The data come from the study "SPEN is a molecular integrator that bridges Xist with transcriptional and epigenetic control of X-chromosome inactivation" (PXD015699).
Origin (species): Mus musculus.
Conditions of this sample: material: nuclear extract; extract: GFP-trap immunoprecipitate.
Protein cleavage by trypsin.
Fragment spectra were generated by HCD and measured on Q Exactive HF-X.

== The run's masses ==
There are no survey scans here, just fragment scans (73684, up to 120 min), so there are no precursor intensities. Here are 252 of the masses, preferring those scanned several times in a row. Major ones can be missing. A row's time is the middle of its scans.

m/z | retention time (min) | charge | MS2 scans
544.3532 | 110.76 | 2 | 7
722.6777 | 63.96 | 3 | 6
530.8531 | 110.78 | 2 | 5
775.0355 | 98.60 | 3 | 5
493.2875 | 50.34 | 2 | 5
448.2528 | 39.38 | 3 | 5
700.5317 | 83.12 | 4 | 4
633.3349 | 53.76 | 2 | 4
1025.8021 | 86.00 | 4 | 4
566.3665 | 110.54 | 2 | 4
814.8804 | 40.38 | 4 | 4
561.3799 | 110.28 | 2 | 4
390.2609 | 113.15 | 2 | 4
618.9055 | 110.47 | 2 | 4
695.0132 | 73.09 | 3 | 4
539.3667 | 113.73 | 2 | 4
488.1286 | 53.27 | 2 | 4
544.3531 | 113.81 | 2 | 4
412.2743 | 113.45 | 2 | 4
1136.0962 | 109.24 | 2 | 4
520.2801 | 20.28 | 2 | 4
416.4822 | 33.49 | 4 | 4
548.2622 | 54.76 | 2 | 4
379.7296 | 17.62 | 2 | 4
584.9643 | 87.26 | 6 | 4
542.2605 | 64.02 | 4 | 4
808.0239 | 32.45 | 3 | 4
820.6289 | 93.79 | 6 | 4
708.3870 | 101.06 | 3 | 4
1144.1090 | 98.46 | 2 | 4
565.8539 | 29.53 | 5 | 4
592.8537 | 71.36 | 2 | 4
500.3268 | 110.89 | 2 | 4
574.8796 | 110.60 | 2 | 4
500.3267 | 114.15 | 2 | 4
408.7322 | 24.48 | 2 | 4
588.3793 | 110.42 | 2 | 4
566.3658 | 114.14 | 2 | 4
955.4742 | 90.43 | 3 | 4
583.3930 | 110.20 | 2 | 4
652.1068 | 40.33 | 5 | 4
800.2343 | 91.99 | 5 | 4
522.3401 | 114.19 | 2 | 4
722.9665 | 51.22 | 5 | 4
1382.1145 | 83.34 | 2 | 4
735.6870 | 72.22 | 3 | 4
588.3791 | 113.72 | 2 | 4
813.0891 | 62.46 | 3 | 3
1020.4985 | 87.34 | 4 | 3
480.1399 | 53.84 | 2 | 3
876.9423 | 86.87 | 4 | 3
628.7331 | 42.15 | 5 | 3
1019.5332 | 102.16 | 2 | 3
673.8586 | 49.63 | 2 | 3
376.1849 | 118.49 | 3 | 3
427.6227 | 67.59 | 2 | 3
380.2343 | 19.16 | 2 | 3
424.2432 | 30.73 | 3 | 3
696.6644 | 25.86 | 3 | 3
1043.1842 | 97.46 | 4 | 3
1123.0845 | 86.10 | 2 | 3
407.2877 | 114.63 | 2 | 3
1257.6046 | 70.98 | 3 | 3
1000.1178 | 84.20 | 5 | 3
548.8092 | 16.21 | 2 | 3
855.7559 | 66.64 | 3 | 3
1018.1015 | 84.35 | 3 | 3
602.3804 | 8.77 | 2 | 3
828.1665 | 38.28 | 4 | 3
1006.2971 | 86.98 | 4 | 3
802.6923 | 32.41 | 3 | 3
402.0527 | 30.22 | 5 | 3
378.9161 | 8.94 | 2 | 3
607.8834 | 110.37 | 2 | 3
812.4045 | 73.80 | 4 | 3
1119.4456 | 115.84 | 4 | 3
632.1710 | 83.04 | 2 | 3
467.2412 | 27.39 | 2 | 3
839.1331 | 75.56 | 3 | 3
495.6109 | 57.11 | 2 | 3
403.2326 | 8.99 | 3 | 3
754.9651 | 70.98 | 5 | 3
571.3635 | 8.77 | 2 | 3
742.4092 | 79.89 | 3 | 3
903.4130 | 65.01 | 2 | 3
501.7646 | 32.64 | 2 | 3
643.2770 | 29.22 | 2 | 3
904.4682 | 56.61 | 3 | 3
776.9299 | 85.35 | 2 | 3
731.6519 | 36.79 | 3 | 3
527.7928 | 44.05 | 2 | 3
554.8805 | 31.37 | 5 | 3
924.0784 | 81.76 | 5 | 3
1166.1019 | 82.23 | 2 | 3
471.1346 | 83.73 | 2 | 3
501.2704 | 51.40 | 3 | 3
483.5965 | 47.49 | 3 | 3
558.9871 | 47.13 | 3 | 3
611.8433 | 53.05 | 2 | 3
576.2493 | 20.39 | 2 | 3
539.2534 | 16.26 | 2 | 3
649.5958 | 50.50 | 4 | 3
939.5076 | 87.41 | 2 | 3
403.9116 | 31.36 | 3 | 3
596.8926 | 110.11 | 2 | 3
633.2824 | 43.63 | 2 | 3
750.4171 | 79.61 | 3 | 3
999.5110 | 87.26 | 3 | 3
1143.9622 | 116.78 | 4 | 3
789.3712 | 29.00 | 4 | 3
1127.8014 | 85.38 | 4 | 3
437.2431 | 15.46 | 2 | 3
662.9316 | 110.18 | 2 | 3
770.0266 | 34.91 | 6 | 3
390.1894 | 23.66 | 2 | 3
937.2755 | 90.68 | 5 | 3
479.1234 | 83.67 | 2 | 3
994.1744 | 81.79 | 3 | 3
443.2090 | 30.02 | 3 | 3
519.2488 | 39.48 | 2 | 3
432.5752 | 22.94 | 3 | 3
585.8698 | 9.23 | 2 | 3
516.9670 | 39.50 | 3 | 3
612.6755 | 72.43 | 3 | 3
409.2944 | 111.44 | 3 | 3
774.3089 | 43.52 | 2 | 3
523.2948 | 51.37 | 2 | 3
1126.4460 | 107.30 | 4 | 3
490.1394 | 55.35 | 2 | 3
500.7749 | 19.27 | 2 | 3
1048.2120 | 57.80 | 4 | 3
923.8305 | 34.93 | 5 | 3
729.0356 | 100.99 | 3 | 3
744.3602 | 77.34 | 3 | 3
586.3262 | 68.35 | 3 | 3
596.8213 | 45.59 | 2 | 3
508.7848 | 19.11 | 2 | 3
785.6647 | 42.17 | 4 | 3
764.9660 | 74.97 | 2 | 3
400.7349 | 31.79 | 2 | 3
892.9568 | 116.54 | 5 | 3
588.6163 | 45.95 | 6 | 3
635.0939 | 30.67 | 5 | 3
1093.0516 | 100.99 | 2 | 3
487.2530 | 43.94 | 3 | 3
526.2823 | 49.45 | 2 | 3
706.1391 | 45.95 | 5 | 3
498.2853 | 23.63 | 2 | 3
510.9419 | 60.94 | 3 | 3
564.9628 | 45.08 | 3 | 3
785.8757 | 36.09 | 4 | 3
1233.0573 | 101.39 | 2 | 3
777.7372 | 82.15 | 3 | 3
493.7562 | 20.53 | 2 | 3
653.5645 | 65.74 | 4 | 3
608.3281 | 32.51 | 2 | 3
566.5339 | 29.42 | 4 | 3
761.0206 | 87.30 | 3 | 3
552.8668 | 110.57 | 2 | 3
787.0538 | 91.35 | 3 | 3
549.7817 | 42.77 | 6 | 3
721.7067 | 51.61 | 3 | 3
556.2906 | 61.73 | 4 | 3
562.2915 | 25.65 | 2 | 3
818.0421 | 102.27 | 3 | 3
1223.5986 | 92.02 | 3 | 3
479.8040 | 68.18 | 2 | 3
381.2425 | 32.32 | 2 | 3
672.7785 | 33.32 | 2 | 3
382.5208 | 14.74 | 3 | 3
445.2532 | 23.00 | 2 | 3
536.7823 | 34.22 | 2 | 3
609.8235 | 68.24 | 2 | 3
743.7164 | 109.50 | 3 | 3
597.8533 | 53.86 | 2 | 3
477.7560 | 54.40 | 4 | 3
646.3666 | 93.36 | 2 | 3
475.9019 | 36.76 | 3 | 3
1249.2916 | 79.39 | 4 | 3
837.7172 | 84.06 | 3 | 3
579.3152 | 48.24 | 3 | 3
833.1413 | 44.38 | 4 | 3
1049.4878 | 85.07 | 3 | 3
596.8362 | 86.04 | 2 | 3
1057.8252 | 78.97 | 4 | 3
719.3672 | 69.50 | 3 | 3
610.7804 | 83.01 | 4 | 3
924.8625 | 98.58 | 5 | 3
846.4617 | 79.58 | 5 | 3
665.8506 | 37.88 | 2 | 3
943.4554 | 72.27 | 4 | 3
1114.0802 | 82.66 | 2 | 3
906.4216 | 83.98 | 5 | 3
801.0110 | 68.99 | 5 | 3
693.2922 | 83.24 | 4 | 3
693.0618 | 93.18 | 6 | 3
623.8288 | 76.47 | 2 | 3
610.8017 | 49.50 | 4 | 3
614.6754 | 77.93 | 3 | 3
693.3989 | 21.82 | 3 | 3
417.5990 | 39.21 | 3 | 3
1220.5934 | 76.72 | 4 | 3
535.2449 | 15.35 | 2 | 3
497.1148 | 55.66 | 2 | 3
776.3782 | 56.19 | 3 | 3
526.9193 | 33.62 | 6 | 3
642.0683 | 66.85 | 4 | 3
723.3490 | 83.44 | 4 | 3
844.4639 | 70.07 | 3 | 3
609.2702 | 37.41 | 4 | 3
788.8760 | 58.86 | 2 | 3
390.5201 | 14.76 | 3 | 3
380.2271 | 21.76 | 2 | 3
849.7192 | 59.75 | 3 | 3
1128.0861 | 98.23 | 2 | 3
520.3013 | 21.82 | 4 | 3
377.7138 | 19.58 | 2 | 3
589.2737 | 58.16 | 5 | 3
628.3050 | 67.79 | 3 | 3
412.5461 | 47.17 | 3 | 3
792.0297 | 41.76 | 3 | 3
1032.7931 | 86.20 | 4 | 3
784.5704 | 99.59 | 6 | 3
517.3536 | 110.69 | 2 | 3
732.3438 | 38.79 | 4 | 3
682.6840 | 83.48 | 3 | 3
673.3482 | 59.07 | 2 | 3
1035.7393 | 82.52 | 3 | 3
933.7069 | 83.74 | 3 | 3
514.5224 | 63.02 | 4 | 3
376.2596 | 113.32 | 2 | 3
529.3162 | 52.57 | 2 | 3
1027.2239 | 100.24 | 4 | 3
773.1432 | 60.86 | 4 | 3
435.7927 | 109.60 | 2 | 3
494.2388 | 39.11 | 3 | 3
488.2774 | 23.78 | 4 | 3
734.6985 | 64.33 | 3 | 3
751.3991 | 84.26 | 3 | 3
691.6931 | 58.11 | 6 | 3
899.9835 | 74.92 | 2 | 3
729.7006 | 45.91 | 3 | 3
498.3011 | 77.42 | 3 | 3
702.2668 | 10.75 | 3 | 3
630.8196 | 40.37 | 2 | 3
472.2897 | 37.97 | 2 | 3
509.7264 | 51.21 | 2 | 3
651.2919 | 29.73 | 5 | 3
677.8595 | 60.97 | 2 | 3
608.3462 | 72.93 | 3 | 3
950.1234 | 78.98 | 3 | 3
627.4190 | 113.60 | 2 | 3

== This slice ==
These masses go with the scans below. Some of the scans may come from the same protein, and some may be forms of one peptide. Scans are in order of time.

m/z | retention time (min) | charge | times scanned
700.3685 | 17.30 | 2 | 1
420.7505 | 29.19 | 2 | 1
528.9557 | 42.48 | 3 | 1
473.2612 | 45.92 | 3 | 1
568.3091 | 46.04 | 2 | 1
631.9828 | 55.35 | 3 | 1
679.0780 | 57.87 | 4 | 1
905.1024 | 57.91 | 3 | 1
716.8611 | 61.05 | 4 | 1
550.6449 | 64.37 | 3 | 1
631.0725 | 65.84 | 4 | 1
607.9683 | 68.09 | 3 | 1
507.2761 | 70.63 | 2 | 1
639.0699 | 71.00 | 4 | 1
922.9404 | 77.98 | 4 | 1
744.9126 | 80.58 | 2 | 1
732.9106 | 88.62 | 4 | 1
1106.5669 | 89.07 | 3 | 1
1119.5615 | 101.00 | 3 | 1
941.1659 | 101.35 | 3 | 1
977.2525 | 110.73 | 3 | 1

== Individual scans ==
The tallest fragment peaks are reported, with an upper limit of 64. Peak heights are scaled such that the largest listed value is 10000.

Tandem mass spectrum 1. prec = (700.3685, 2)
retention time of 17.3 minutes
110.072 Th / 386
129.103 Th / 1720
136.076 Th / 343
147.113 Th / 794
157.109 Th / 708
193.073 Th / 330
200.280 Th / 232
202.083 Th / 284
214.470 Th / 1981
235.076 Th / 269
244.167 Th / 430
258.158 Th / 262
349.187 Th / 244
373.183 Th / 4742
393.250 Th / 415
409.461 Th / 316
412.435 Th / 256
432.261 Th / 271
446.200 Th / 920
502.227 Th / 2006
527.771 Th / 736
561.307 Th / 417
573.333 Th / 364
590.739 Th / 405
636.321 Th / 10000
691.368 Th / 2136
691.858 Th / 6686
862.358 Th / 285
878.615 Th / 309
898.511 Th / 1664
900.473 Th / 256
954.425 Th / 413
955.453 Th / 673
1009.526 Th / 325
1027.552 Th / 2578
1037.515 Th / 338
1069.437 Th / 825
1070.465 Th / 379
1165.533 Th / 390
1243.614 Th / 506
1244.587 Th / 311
Assignment: RTDEPVRAEQAK (confidence 0.99)
Source protein: LLGL scribble cell polarity complex component 2 (Llgl2, Q3TJ91)
Identified fragments: y1-H2O at 129.10, y1 at 147.11, b2 at 258.16, b3 at 373.18, b4 at 502.23, b9++ at 527.77, parent-H2O++ at 691.37, parent-NH3++ at 691.86, y8 at 898.51, y9 at 1027.55, b9-NH3 at 1037.52, y11 at 1243.61

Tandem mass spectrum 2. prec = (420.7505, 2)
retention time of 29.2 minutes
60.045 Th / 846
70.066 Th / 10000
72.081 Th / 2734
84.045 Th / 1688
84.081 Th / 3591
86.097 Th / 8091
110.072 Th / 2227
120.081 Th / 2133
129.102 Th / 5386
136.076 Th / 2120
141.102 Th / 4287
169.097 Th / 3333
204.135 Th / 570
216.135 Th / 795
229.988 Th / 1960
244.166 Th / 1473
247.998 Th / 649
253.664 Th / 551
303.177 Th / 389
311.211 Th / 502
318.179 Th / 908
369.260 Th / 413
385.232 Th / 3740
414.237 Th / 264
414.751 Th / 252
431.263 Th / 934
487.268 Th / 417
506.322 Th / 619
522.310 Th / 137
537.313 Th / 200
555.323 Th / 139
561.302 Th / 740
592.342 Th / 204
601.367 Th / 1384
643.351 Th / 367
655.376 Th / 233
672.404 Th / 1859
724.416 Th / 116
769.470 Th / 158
Assignment: APAGILNGK (confidence 0.99)
Source protein: C-1-tetrahydrofolate synthase, cytoplasmic (Mthfd1, Q922D8)
Identified fragments: imm P at 70.07, imm K-NH3 at 84.08, imm L/I at 86.10, y1-H2O at 129.10, a2 at 141.10, b2 at 169.10, y2 at 204.14, y4++ at 216.14, y3 at 318.18, y8++ at 385.23, y4-NH3 at 414.24, y4 at 431.26, y6 at 601.37, y7-NH3 at 655.38, y7 at 672.40

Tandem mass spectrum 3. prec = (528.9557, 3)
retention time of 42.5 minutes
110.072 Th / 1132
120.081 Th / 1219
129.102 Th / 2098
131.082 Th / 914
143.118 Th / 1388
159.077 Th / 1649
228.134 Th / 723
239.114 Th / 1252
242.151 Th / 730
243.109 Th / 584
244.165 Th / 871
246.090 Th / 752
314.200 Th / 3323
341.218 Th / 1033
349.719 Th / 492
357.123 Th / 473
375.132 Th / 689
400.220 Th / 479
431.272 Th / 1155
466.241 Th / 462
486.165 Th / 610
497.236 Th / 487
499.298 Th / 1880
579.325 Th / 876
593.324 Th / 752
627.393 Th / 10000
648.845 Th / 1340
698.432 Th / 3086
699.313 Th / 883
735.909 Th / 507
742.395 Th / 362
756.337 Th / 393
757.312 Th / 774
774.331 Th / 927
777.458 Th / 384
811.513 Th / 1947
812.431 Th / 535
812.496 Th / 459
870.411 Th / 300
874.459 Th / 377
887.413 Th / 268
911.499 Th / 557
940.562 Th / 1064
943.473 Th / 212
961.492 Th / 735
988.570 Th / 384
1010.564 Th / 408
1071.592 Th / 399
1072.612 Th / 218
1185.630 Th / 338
Assignment: TGLQNMELAPVQRK (confidence 0.99)
Source protein: LLGL scribble cell polarity complex component 2 (Llgl2, Q3TJ91)
Identified fragments: y1-H2O at 129.10, a2 at 131.08, b2 at 159.08, int. VQ at 228.13, int. LQ at 242.15, int. QN at 243.11, a3 at 244.17, int. NM at 246.09, y5++ at 314.20, y6++ at 349.72, int. NME-H2O at 357.12, int. NME at 375.13, b4 at 400.22, y3 at 431.27, b5-NH3 at 497.24, y10++ at 593.32, y5 at 627.39, y11-NH3++ at 648.85, y6 at 698.43, y13++ at 742.40, b7-H2O at 756.34, b7-NH3 at 757.31, y7 at 811.51, b8-NH3 at 870.41, y8 at 940.56, y9 at 1071.59, y10 at 1185.63

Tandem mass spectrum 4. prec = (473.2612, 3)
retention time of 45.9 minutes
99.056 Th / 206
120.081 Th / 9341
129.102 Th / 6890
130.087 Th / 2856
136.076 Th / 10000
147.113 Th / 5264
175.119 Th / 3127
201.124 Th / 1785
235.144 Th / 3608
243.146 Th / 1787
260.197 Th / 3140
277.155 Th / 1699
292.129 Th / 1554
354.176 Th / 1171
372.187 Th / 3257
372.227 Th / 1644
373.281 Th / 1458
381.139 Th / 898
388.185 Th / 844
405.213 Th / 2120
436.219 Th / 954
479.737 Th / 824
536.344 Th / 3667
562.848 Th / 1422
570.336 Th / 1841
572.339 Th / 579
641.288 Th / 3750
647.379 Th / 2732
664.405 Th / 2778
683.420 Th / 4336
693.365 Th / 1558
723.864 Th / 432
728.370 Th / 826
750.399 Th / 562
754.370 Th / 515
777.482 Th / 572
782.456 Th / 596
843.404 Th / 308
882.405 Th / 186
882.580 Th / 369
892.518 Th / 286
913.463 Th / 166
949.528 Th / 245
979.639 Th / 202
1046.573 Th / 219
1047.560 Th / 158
Assignment: NKEPGDIQYLIK (confidence 0.99)
Source protein: Chromodomain-helicase-DNA-binding protein 1 (Chd1, P40201)
Identified fragments: y1-H2O at 129.10, y1-NH3 at 130.09, imm Y at 136.08, y1 at 147.11, b2 at 243.15, y2 at 260.20, int. YL at 277.16, int. QY at 292.13, b3-H2O at 354.18, b3 at 372.19, y3 at 373.28, int. IQY at 405.21, y4 at 536.34, b6 at 641.29, y5-NH3 at 647.38, y5 at 664.41, b7 at 754.37, y6 at 777.48, y7 at 892.52, y8 at 949.53, y9 at 1046.57

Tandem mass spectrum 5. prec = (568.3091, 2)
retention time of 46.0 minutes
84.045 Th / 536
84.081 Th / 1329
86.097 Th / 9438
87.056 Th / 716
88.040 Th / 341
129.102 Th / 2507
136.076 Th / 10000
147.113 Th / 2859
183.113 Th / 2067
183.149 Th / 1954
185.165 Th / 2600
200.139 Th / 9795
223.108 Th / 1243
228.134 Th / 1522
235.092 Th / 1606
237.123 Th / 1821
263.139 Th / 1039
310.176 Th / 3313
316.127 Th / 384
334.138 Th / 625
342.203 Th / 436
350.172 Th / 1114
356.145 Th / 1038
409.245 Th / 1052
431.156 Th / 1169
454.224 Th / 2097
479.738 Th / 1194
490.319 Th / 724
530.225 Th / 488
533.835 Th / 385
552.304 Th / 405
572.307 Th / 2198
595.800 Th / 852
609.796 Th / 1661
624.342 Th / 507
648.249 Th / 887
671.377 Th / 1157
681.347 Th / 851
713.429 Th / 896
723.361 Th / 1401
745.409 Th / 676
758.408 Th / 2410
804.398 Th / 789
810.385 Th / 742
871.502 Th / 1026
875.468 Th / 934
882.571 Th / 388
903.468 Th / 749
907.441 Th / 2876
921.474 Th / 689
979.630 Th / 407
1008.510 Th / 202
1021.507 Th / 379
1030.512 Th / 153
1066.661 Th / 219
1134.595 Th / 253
Assignment: not identified
Some peaks fit a peptide that may have been co-isolated: ESYSVYVYK [z=2] - y1 at 147.11, y2 at 310.18, y3 at 409.25, y4 at 572.31, y5 at 671.38, y6 at 758.41, y7 at 921.47, y8 at 1008.51

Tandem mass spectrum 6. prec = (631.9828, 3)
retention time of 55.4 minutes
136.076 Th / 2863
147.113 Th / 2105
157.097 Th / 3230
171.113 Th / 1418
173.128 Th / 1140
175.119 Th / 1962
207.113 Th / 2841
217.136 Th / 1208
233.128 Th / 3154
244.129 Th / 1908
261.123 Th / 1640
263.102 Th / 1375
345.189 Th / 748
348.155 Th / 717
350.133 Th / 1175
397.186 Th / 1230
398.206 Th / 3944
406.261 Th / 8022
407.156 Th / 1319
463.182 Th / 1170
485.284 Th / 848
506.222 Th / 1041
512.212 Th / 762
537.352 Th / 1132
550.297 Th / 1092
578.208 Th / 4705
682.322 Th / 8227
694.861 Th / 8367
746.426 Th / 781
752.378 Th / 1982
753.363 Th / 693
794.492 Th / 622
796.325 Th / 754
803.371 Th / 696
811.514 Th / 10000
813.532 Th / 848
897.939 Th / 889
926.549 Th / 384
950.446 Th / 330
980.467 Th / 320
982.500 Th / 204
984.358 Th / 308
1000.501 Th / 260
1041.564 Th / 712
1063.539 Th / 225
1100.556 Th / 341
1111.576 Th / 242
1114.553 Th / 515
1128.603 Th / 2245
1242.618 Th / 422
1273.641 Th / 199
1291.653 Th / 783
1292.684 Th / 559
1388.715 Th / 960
Assignment: VGSFDPYSDDPRLGIQK (confidence 0.99)
Source protein: LLGL scribble cell polarity complex component 2 (Llgl2, Q3TJ91)
Identified fragments: imm Y at 136.08, y1 at 147.11, b2 at 157.10, int. LG at 171.11, int. PY-CO at 233.13, b3 at 244.13, int. PY at 261.12, int. FD at 263.10, int. PYS at 348.16, int. SFD at 350.13, y7++ at 406.26, int. GSFD at 407.16, int. DPYS at 463.18, b5 at 506.22, int. PRLGI at 537.35, int. PYSDD at 578.21, y12++ at 694.86, y13++ at 752.38, y7-NH3 at 794.49, y7 at 811.51, y16++ at 897.94, y8 at 926.55, y9 at 1041.56, y10-NH3 at 1111.58, y10 at 1128.60, y11-H2O at 1273.64, y11 at 1291.65, y12 at 1388.72

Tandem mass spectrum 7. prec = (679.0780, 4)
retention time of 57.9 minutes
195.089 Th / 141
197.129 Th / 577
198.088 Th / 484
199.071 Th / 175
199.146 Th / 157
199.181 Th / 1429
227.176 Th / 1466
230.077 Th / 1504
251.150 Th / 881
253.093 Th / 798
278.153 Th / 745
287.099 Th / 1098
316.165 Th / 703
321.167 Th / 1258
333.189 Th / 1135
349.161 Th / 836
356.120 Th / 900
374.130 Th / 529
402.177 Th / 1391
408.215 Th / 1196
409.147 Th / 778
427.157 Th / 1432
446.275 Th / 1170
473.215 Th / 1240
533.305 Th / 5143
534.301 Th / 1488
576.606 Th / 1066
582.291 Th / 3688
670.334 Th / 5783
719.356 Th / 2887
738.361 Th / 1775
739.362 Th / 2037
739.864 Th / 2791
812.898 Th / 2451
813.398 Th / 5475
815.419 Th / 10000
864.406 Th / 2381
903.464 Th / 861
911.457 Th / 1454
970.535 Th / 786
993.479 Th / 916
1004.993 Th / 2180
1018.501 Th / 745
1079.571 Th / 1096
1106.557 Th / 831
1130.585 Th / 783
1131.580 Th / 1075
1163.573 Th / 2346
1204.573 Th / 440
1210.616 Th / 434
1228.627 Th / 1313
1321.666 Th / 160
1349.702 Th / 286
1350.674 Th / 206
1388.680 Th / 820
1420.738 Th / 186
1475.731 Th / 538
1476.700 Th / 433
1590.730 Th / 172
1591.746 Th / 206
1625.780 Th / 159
Assignment: DGGGSALFPALHDSPGAPGGHPLNGQMR (confidence 0.90)
Source protein: Zinc finger protein ZIC 5 (Zic5, Q7TQ40)
Identified fragments: int. GH at 195.09, b3 at 230.08, int. LH at 251.15, int. HD at 253.09, b4 at 287.10, int. FPA at 316.17, int. PGGH at 349.16, b5-H2O at 356.12, b5 at 374.13, y7++ at 408.22, b6-H2O at 427.16, y17+++ at 576.61, y11++ at 582.29, y20+++ at 670.33, y21+++ at 719.36, y15++ at 738.36, y7 at 815.42, y17++ at 864.41, y20++ at 1004.99, y11 at 1163.57, b26++ at 1204.57, y14 at 1388.68, y15 at 1475.73
Probable second peptide in the scan: TYHAPAQQLTHTQFPVASSISLASR [z=4] - y3 at 333.19, b3 at 402.18, y4 at 446.28, b4 at 473.22, y5 at 533.31

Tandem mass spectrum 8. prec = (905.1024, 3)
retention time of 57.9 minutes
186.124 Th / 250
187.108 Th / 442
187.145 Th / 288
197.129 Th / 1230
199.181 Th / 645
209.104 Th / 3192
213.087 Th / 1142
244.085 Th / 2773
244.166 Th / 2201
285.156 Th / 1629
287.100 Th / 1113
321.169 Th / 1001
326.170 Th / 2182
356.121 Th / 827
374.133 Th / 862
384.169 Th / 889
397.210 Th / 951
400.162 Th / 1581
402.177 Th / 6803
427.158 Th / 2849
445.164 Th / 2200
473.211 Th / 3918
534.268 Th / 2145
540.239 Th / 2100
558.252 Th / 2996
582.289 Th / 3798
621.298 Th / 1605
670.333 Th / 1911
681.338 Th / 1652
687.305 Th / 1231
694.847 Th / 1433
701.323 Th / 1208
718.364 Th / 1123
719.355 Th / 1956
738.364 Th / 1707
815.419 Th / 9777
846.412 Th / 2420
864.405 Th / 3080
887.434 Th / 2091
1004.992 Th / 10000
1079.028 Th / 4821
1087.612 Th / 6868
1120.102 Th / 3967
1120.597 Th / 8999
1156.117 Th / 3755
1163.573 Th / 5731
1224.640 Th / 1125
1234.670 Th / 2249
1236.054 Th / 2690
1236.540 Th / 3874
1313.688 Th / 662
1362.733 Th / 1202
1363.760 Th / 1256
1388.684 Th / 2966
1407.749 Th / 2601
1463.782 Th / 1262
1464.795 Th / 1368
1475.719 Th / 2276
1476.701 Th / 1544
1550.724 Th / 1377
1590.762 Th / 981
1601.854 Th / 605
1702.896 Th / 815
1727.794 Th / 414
Same neutral mass as scan 7, at another charge and at about the same time. Recurring here: scan 7's y7, y11, y11++, y14, y15, y15++, y17++ and y20++.
Assignment: DGGGSALFPALHDSPGAPGGHPLNGQMR (confidence 0.90)
Source protein: Zinc finger protein ZIC 5 (Zic5, Q7TQ40)
Identified fragments: int. LNG at 285.16, b4 at 287.10, b5-H2O at 356.12, b5 at 374.13, b6-H2O at 427.16, b6 at 445.16, int. PALHD at 534.27, b7-H2O at 540.24, b7 at 558.25, y11++ at 582.29, int. PALHDS at 621.30, b8-H2O at 687.31, y14++ at 694.85, y6 at 718.36, y15++ at 738.36, y7 at 815.42, y17++ at 864.41, y20++ at 1004.99, y11 at 1163.57, y14 at 1388.68, y15 at 1475.72, b17 at 1550.72, y17 at 1727.79
Probable second peptide in the scan: TYHAPAQQLTHTQFPVASSISLASR [z=3] - b3 at 402.18, b4 at 473.21, y11 at 1087.61, y13 at 1362.73, y14 at 1463.78

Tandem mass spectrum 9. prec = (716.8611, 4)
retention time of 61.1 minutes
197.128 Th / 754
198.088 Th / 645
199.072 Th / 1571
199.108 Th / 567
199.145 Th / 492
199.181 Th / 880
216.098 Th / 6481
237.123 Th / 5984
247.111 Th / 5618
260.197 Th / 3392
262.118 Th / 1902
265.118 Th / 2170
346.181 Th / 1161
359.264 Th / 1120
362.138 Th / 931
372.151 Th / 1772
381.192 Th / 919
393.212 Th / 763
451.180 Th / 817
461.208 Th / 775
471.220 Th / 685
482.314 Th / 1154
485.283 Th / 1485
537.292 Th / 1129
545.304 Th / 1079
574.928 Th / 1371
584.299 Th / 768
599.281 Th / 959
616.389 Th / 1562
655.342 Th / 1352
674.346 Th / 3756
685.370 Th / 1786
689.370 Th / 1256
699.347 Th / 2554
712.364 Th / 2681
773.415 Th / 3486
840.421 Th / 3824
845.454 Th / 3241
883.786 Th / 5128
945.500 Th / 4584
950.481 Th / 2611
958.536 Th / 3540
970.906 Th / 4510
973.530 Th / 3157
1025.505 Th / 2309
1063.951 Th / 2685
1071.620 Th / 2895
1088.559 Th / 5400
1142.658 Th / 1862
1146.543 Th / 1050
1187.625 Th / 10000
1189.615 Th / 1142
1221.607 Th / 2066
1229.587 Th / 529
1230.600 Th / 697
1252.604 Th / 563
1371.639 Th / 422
Assignment: SQSDGDEKKPGPVMEHALLNDAWVLK (confidence 0.90)
Source protein: LLGL scribble cell polarity complex component 2 (Llgl2, Q3TJ91)
Identified fragments: b2-H2O at 198.09, b2-NH3 at 199.07, b2 at 216.10, y2 at 260.20, y3 at 359.26, b16+++ at 574.93, parent-H2O++++ at 712.36, y7 at 845.45, y24+++ at 883.79, y17++ at 945.50, y8 at 958.54, y9 at 1071.62, y10 at 1142.66
Probable second peptide in the scan: GFGFGQGAGALVHSE [z=2] - b3 at 262.12, y3 at 372.15, y4 at 471.22, y6 at 655.34, y9 at 840.42, y11 at 1025.51, y13 at 1229.59

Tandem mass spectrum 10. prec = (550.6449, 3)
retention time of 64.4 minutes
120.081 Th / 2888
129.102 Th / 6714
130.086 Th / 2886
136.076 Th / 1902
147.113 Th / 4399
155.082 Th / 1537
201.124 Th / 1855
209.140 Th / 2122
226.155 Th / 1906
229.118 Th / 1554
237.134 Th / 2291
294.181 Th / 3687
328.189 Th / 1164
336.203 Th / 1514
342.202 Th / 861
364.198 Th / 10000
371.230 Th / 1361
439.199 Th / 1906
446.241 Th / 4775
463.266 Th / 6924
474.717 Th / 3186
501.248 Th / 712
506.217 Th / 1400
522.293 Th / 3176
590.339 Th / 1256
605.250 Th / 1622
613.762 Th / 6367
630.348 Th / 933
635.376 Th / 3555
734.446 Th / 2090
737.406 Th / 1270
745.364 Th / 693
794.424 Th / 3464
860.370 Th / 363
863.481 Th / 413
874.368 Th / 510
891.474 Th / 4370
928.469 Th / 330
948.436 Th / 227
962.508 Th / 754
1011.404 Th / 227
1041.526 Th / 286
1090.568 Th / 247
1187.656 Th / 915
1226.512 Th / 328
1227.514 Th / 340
Assignment: (+42.01)-ALHVPKAPGFAQMLK (confidence 0.99)
Source protein: T-complex protein 1 subunit theta (Cct8, P42932)
Identified fragments: imm F at 120.08, y1-H2O at 129.10, y1-NH3 at 130.09, y1 at 147.11, int. PG at 155.08, int. HV-CO at 209.14, int. PK at 226.16, int. HV at 237.13, a3 at 336.20, b3 at 364.20, y8++ at 446.24, b4 at 463.27, int. PGFAQ at 501.25, b10-NH3++ at 522.29, y5 at 590.34, b12++ at 630.35, y6 at 737.41, y7 at 794.42, y8 at 891.47, y9 at 962.51, y11 at 1187.66
Probable second peptide in the scan: NTHATTHNAYDLEVIDIFK [z=4] - y2 at 294.18, y5 at 635.38, y6 at 734.45, y7 at 863.48, b11 at 1226.51

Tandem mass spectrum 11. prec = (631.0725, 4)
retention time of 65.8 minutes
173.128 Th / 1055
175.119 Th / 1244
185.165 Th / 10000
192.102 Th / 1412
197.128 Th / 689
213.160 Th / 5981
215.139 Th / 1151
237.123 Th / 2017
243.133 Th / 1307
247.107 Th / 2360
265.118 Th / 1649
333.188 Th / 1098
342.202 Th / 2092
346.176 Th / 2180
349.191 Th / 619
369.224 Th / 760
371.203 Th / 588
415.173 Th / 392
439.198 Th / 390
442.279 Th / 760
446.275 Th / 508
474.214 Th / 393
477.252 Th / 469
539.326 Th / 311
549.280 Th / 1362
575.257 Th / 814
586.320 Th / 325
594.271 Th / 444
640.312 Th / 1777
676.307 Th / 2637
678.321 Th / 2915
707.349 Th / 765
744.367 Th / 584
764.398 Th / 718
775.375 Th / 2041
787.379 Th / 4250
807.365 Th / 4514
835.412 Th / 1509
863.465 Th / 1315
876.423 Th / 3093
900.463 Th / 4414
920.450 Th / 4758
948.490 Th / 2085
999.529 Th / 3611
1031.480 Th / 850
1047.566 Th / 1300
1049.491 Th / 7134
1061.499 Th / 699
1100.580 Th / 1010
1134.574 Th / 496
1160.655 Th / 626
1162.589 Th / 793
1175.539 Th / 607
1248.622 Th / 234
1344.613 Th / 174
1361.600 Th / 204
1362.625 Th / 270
Assignment: IVGAPMHDLLLWNNATVTTCHSK (confidence 0.99)
Source protein: C-1-tetrahydrofolate synthase, cytoplasmic (Mthfd1, Q922D8)
Identified fragments: a2 at 185.17, b2 at 213.16, int. DLL at 342.20, y3 at 371.20, int. WNN at 415.17, y4 at 474.21, y5 at 575.26, int. PMHDL at 594.27, y6 at 676.31, int. PMHDLL at 707.35, y7 at 775.38, y8 at 876.42, b10 at 1047.57, y10 at 1061.50, b11 at 1160.66, y11 at 1175.54, y12-NH3 at 1344.61

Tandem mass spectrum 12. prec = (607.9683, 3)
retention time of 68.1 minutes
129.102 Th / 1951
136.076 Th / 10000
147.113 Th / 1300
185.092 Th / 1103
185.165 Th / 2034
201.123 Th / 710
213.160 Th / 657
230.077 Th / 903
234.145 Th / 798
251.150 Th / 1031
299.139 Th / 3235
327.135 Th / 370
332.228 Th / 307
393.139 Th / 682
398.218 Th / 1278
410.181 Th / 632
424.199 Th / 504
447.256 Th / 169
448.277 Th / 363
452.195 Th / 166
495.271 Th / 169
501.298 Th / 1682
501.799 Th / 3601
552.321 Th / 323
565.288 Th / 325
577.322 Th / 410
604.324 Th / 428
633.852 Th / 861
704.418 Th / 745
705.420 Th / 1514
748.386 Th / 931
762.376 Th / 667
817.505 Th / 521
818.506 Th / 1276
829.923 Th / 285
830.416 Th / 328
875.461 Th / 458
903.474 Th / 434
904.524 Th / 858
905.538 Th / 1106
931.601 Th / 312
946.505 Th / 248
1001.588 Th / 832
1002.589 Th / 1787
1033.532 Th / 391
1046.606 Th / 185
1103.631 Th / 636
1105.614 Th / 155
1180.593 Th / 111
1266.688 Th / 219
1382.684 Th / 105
Assignment: YYNDYGDIIKETLSK (confidence 0.99)
Source protein: Cohesin subunit SA-1 (Stag1, Q9D3E6)
Identified fragments: y1-H2O at 129.10, imm Y at 136.08, y1 at 147.11, int. LS at 201.12, int. ND at 230.08, y2 at 234.15, a2 at 299.14, b2 at 327.14, int. YND at 393.14, y4 at 448.28, y10++ at 552.32, y5 at 577.32, y11++ at 633.85, y6 at 705.42, y13++ at 748.39, y7 at 818.51, y14++ at 829.92, y9 at 1046.61, y10 at 1103.63, y11 at 1266.69

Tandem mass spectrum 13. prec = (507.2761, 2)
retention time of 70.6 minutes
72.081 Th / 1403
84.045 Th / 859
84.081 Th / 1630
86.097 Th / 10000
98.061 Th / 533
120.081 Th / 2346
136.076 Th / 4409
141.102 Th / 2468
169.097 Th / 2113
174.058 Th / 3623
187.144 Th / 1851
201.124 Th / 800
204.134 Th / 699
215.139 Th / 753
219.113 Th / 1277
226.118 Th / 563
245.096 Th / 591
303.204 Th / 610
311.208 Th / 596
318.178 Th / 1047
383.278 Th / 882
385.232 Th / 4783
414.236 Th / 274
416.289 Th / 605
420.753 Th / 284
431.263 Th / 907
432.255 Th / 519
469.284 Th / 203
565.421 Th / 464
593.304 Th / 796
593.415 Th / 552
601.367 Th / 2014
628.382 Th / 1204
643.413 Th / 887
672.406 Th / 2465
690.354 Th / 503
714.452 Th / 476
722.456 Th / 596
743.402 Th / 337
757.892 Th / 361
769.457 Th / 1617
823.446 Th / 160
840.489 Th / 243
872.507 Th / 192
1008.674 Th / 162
Against scan 2, the neutral mass is about 173.05 Da heavier. Recurring here: that scan's y2, y3, y4, y6, y7 and y8++.
Assignment: (+42.01)-MAPAGILNGK (confidence 0.99)
Source protein: C-1-tetrahydrofolate synthase, cytoplasmic (Mthfd1, Q922D8)
Identified fragments: imm K-NH3 at 84.08, imm L/I at 86.10, int. AP-CO at 141.10, int. AP at 169.10, b1 at 174.06, y2 at 204.13, int. PAG at 226.12, b2 at 245.10, y3 at 318.18, y8++ at 385.23, y4-NH3 at 414.24, y9++ at 420.75, y4 at 431.26, y6 at 601.37, y7 at 672.41, y8 at 769.46, y9 at 840.49

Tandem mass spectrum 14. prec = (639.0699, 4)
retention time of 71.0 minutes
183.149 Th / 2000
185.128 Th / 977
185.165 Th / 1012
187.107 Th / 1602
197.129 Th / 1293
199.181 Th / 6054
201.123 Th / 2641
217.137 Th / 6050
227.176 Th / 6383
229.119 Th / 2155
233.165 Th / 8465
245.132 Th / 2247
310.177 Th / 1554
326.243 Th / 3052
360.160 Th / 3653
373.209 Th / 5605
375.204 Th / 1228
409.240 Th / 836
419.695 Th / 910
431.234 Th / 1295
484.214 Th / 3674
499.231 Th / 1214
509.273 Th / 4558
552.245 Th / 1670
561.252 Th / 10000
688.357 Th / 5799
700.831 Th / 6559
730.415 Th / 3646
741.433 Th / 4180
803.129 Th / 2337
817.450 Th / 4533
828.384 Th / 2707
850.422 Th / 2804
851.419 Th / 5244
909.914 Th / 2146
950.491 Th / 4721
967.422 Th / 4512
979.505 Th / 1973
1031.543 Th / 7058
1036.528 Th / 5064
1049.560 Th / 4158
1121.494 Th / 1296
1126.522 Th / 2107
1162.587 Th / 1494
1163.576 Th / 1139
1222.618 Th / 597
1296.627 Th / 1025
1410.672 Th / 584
Assignment: RAETHENEPGPLSVGDELLSQFK (confidence 0.90)
Source protein: Chromodomain-helicase-DNA-binding protein 1 (Chd1, P40201)
Identified fragments: b7++ at 419.70, b8++ at 484.21, y4 at 509.27, b10-H2O++ at 552.25, b10++ at 561.25, b13-H2O++ at 700.83, b17++ at 909.91, b8 at 967.42, y8 at 979.51, y9 at 1036.53, b10 at 1121.49, y21++ at 1163.58, y11 at 1222.62

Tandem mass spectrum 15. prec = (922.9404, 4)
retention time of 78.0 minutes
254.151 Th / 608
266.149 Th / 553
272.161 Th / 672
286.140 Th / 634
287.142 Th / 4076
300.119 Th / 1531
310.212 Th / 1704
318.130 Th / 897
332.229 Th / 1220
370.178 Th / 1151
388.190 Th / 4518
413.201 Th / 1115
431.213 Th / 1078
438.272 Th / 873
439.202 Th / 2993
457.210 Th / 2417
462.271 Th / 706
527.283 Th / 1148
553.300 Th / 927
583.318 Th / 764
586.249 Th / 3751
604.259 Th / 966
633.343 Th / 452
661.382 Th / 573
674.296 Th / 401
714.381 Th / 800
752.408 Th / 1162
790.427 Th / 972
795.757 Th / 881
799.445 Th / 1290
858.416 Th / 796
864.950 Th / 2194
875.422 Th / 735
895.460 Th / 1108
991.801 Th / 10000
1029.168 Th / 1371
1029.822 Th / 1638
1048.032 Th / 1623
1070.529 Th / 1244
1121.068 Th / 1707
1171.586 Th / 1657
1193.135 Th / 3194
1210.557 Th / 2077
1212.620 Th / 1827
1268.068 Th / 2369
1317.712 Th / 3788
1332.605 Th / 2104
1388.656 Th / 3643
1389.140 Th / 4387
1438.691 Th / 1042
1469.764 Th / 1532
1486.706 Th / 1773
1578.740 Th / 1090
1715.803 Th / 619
Assignment: (+42.01)-MITSELPVLQDSTNETTAHSDAGSELEETEVKGK (confidence 0.90)
Source protein: Cohesin subunit SA-1 (Stag1, Q9D3E6)
Identified fragments: y5-NH3++ at 272.16, b2 at 287.14, int. TSE-H2O at 300.12, int. LPV at 310.21, int. TSE at 318.13, y3 at 332.23, b3-H2O at 370.18, b3 at 388.19, int. ITSE at 431.21, int. PVLQ at 438.27, b4-H2O at 457.21, int. PVLQD at 553.30, b5-H2O at 586.25, b5 at 604.26, y6 at 661.38, y7 at 790.43, y16++ at 858.42, b8-H2O at 895.46, y29+++ at 1029.17, y23++ at 1210.56, y24++ at 1268.07, y26++ at 1388.66, y28++ at 1486.71, y15 at 1578.74, y16 at 1715.80

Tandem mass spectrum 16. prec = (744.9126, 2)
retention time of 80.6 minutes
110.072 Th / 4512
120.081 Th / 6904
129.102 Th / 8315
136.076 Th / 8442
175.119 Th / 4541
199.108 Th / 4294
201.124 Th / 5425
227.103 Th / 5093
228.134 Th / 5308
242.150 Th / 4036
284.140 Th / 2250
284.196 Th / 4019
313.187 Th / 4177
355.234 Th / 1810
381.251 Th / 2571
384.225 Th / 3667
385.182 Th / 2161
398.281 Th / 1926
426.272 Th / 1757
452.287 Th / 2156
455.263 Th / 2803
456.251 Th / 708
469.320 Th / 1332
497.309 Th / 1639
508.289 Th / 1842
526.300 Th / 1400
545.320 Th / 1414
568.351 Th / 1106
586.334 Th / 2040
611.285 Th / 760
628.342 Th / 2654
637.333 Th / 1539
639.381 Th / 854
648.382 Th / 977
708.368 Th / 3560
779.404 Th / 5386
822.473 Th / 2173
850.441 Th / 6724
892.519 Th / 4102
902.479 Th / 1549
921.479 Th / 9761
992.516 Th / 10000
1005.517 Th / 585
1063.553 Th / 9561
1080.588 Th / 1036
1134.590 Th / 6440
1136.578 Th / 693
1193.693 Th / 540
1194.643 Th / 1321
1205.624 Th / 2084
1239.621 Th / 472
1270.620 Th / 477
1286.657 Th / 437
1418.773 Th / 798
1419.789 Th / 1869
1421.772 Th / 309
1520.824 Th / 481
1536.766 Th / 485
Assignment: LGLAAAAAAAAELYGR (confidence 0.99)
Source protein: Zinc finger protein ZIC 5 (Zic5, Q7TQ40)
Identified fragments: imm Y at 136.08, y1 at 175.12, int. GLA at 242.15, b3 at 284.20, int. GLAA at 313.19, b4 at 355.23, b5 at 426.27, b6 at 497.31, y4 at 508.29, b7 at 568.35, y5 at 637.33, b8 at 639.38, y6 at 708.37, y7 at 779.40, y8 at 850.44, y9 at 921.48, y10 at 992.52, y11 at 1063.55, y12 at 1134.59, y13 at 1205.62

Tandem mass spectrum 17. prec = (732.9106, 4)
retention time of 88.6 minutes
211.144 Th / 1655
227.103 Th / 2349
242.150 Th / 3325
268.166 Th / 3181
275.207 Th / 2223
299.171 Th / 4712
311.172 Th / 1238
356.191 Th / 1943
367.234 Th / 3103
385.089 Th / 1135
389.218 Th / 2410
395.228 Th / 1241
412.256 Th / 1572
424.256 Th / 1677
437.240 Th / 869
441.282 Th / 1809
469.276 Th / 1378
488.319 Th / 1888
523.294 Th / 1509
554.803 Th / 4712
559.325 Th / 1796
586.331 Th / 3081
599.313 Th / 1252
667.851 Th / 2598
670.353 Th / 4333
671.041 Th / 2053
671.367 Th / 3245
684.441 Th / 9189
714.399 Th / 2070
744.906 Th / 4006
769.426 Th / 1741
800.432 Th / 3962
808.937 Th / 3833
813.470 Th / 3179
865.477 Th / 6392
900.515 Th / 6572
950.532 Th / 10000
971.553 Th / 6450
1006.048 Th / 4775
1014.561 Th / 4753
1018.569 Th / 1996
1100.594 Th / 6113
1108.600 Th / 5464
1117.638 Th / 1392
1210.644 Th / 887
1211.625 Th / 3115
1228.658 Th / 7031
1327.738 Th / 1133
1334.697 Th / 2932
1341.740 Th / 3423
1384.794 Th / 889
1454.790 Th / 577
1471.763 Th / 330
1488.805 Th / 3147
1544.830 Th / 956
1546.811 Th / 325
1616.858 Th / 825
Assignment: APVVGILVLDGHNVPLPEPLEVAHDLSK (confidence 0.90)
Source protein: LLGL scribble cell polarity complex component 2 (Llgl2, Q3TJ91)
Identified fragments: b3 at 268.17, int. NVP at 311.17, b4 at 367.23, b5 at 424.26, int. PLPE at 437.24, y10++ at 554.80, y5 at 599.31, y12++ at 667.85, y6 at 670.35, y7 at 769.43, b19-H2O++ at 950.53, y10 at 1108.60, y12 at 1334.70, b14 at 1384.79, y14 at 1544.83
Probable second peptide in the scan: GIQGLLQFIQEASEPVNVKK [z=3] - y2 at 275.21, b3 at 299.17, b4 at 356.19, b5 at 469.28, y4 at 488.32, y6 at 684.44, y8 at 900.52, y9 at 971.55, y10 at 1100.59, y11 at 1228.66, y12 at 1341.74, y13 at 1488.81, y14 at 1616.86

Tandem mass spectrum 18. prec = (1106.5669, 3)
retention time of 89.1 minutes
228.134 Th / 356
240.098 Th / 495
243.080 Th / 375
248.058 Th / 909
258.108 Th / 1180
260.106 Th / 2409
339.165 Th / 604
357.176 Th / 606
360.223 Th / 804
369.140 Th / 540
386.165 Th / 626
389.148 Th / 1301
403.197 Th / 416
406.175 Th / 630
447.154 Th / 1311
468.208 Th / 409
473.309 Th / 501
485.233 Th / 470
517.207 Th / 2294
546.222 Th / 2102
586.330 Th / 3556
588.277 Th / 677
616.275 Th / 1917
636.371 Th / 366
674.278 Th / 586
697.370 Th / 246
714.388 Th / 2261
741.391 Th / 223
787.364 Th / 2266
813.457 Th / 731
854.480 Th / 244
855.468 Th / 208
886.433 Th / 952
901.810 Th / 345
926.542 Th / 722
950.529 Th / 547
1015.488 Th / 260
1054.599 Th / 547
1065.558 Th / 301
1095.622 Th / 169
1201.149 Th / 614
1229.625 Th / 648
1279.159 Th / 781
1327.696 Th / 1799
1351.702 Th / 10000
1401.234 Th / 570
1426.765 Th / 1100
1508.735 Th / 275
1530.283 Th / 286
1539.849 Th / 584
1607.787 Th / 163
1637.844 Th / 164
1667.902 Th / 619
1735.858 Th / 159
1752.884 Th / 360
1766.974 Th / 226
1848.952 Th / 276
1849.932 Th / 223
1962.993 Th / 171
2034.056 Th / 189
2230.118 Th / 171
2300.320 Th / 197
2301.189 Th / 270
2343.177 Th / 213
Assignment: MQEQVPGFTPGLAILQVGDRDDSNLYINVK (confidence 0.90)
Source protein: C-1-tetrahydrofolate synthase, cytoplasmic (Mthfd1, Q922D8)
Identified fragments: int. QV at 228.13, int. QE-H2O at 240.10, b2-NH3 at 243.08, int. QE at 258.11, b2 at 260.11, int. EQV-H2O at 339.17, int. EQV at 357.18, y3 at 360.22, int. QEQ at 386.17, b3 at 389.15, int. PGFT at 403.20, y4 at 473.31, int. QEQV at 485.23, b4 at 517.21, a5 at 588.28, b5 at 616.28, y5 at 636.37, y8 at 950.53, y9 at 1065.56, y22++ at 1201.15, y25++ at 1351.70, y26++ at 1401.23, y13 at 1508.74, y14 at 1607.79, y15 at 1735.86, y16 at 1848.95

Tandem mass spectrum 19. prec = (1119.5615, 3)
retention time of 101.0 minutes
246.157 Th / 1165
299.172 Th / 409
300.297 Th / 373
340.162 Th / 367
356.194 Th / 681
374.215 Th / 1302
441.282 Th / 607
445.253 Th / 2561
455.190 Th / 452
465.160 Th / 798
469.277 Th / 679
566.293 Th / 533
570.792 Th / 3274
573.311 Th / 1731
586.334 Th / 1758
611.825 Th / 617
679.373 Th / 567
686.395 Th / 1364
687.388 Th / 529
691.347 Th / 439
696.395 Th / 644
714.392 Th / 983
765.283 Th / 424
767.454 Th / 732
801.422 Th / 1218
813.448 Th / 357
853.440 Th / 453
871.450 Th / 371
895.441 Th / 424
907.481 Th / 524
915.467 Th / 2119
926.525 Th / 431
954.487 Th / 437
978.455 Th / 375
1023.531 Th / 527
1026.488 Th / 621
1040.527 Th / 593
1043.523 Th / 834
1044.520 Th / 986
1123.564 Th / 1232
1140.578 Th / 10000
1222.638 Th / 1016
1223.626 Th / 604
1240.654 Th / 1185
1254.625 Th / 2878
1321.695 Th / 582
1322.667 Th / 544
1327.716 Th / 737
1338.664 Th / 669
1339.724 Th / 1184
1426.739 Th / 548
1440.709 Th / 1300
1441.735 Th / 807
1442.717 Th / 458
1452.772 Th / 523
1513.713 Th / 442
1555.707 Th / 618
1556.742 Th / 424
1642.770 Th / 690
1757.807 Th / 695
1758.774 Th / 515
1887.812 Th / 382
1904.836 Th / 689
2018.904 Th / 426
Assignment: AGGLGINLASADTVVIFDSDWNPQNDLQAQAR (confidence 0.90)
Source protein: Chromodomain-helicase-DNA-binding protein 1 (Chd1, P40201) (or a close relative)
Identified fragments: y2 at 246.16, b4 at 299.17, int. NPQ at 340.16, b5 at 356.19, y3 at 374.22, a6 at 441.28, y4 at 445.25, int. PQND at 455.19, int. FDSD at 465.16, b6 at 469.28, b7-NH3 at 566.29, y10++ at 570.79, y5 at 573.31, b8-NH3 at 679.37, y6 at 686.40, y7 at 801.42, y8 at 915.47, y9-NH3 at 1026.49, b12 at 1040.53, y9 at 1043.52, y9 iso1 at 1044.52, b13-H2O at 1123.56, y10 at 1140.58, b14-H2O at 1222.64, b14-NH3 at 1223.63, b14 at 1240.65, y11 at 1254.63, b15 at 1339.72, y12 at 1440.71, y14 at 1642.77, y16-NH3 at 1887.81, y16 at 1904.84

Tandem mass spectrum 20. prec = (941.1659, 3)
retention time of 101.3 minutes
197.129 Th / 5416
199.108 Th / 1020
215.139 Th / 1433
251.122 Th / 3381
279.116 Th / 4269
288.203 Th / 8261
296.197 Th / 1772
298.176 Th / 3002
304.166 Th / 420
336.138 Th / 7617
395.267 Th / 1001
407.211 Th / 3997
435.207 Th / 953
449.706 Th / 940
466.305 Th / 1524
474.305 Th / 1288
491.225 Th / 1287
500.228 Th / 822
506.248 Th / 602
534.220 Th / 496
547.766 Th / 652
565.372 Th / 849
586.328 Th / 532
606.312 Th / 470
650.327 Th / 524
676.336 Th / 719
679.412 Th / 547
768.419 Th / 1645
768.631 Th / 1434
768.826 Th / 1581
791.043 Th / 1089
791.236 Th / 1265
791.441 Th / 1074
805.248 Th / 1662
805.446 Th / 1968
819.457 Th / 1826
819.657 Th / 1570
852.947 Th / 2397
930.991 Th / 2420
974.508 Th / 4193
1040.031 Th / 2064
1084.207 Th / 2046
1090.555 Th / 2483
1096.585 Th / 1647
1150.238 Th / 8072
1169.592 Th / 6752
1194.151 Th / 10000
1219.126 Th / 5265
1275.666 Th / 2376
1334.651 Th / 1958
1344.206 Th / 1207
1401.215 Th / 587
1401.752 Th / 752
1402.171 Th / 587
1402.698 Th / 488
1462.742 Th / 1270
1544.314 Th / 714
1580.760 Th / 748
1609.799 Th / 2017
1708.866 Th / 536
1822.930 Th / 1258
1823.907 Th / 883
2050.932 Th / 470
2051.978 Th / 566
Assignment: MFGVPVVVAVNVFKTDTDAELDLVSR (confidence 0.90)
Source protein: C-1-tetrahydrofolate synthase, cytoplasmic (Mthfd1, Q922D8)
Identified fragments: a2 at 251.12, b2 at 279.12, int. VPV at 296.20, int. FGV at 304.17, b3 at 336.14, int. VPVV at 395.27, a4 at 407.21, b4 at 435.21, int. PVVVA at 466.31, y4 at 474.31, int. PVVVAV at 565.37, b11-NH3 at 1096.59, y22++ at 1194.15, y12 at 1334.65, y13 at 1462.74, y14 at 1609.80, y15 at 1708.87, y16 at 1822.93

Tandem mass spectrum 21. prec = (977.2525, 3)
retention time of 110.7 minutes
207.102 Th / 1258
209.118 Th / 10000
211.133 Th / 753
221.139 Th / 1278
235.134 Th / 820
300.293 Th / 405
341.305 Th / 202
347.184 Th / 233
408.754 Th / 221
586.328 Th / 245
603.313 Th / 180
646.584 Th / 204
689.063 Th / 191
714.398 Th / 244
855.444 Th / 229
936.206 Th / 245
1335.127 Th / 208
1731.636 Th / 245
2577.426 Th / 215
Assignment: unidentified

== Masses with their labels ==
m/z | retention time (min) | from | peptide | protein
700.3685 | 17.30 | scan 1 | RTDEPVRAEQAK | Llgl2
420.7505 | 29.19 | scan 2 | APAGILNGK | Mthfd1
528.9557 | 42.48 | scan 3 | TGLQNMELAPVQRK | Llgl2
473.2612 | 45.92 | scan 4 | NKEPGDIQYLIK | Chd1
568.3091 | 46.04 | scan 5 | unknown | -
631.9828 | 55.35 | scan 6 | VGSFDPYSDDPRLGIQK | Llgl2
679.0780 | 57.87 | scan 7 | DGGGSALFPALHDSPGAPGGHPLNGQMR | Zic5
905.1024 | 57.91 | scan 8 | DGGGSALFPALHDSPGAPGGHPLNGQMR | Zic5
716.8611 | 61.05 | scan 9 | SQSDGDEKKPGPVMEHALLNDAWVLK | Llgl2
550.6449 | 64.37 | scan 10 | (+42.01)-ALHVPKAPGFAQMLK | Cct8
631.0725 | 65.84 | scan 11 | IVGAPMHDLLLWNNATVTTCHSK | Mthfd1
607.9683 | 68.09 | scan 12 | YYNDYGDIIKETLSK | Stag1
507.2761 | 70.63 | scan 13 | (+42.01)-MAPAGILNGK | Mthfd1
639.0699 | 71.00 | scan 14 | RAETHENEPGPLSVGDELLSQFK | Chd1
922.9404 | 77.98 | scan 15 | (+42.01)-MITSELPVLQDSTNETTAHSDAGSELEETEVKGK | Stag1
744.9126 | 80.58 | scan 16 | LGLAAAAAAAAELYGR | Zic5
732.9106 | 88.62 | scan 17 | APVVGILVLDGHNVPLPEPLEVAHDLSK | Llgl2
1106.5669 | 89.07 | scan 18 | MQEQVPGFTPGLAILQVGDRDDSNLYINVK | Mthfd1
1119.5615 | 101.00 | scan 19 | AGGLGINLASADTVVIFDSDWNPQNDLQAQAR | Chd1 (or a close relative)
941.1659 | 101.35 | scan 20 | MFGVPVVVAVNVFKTDTDAELDLVSR | Mthfd1
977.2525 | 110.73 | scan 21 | unknown | -

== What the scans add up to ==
- Scans 1, 3, 6, 9 and 17: 5 peptides of LLGL scribble cell polarity complex component 2 (Llgl2, Q3TJ91). These scans cover residues 493-509, 688-701, 757-768, 776-803 and 969-994 of its 1027 residues.
- Scans 2, 11, 13, 18 and 20: 5 peptides of C-1-tetrahydrofolate synthase, cytoplasmic (Mthfd1, Q922D8). These scans cover residues 1-10, 27-56, 176-198 and 747-772 of its 935 residues.
- Scans 4, 14 and 19: 3 peptides of Chromodomain-helicase-DNA-binding protein 1 (Chd1, P40201). These scans cover residues 308-319, 864-895 and 996-1018 of its 1711 residues. 1 of the peptides could also come from a close relative.
- Scans 7, 8 and 16: 2 peptides of Zinc finger protein ZIC 5 (Zic5, Q7TQ40). These scans cover residues 229-272 of its 622 residues.
- Scans 12 and 15: 2 peptides of Cohesin subunit SA-1 (Stag1, Q9D3E6). These scans cover residues 1-34 and 896-910 of its 1258 residues.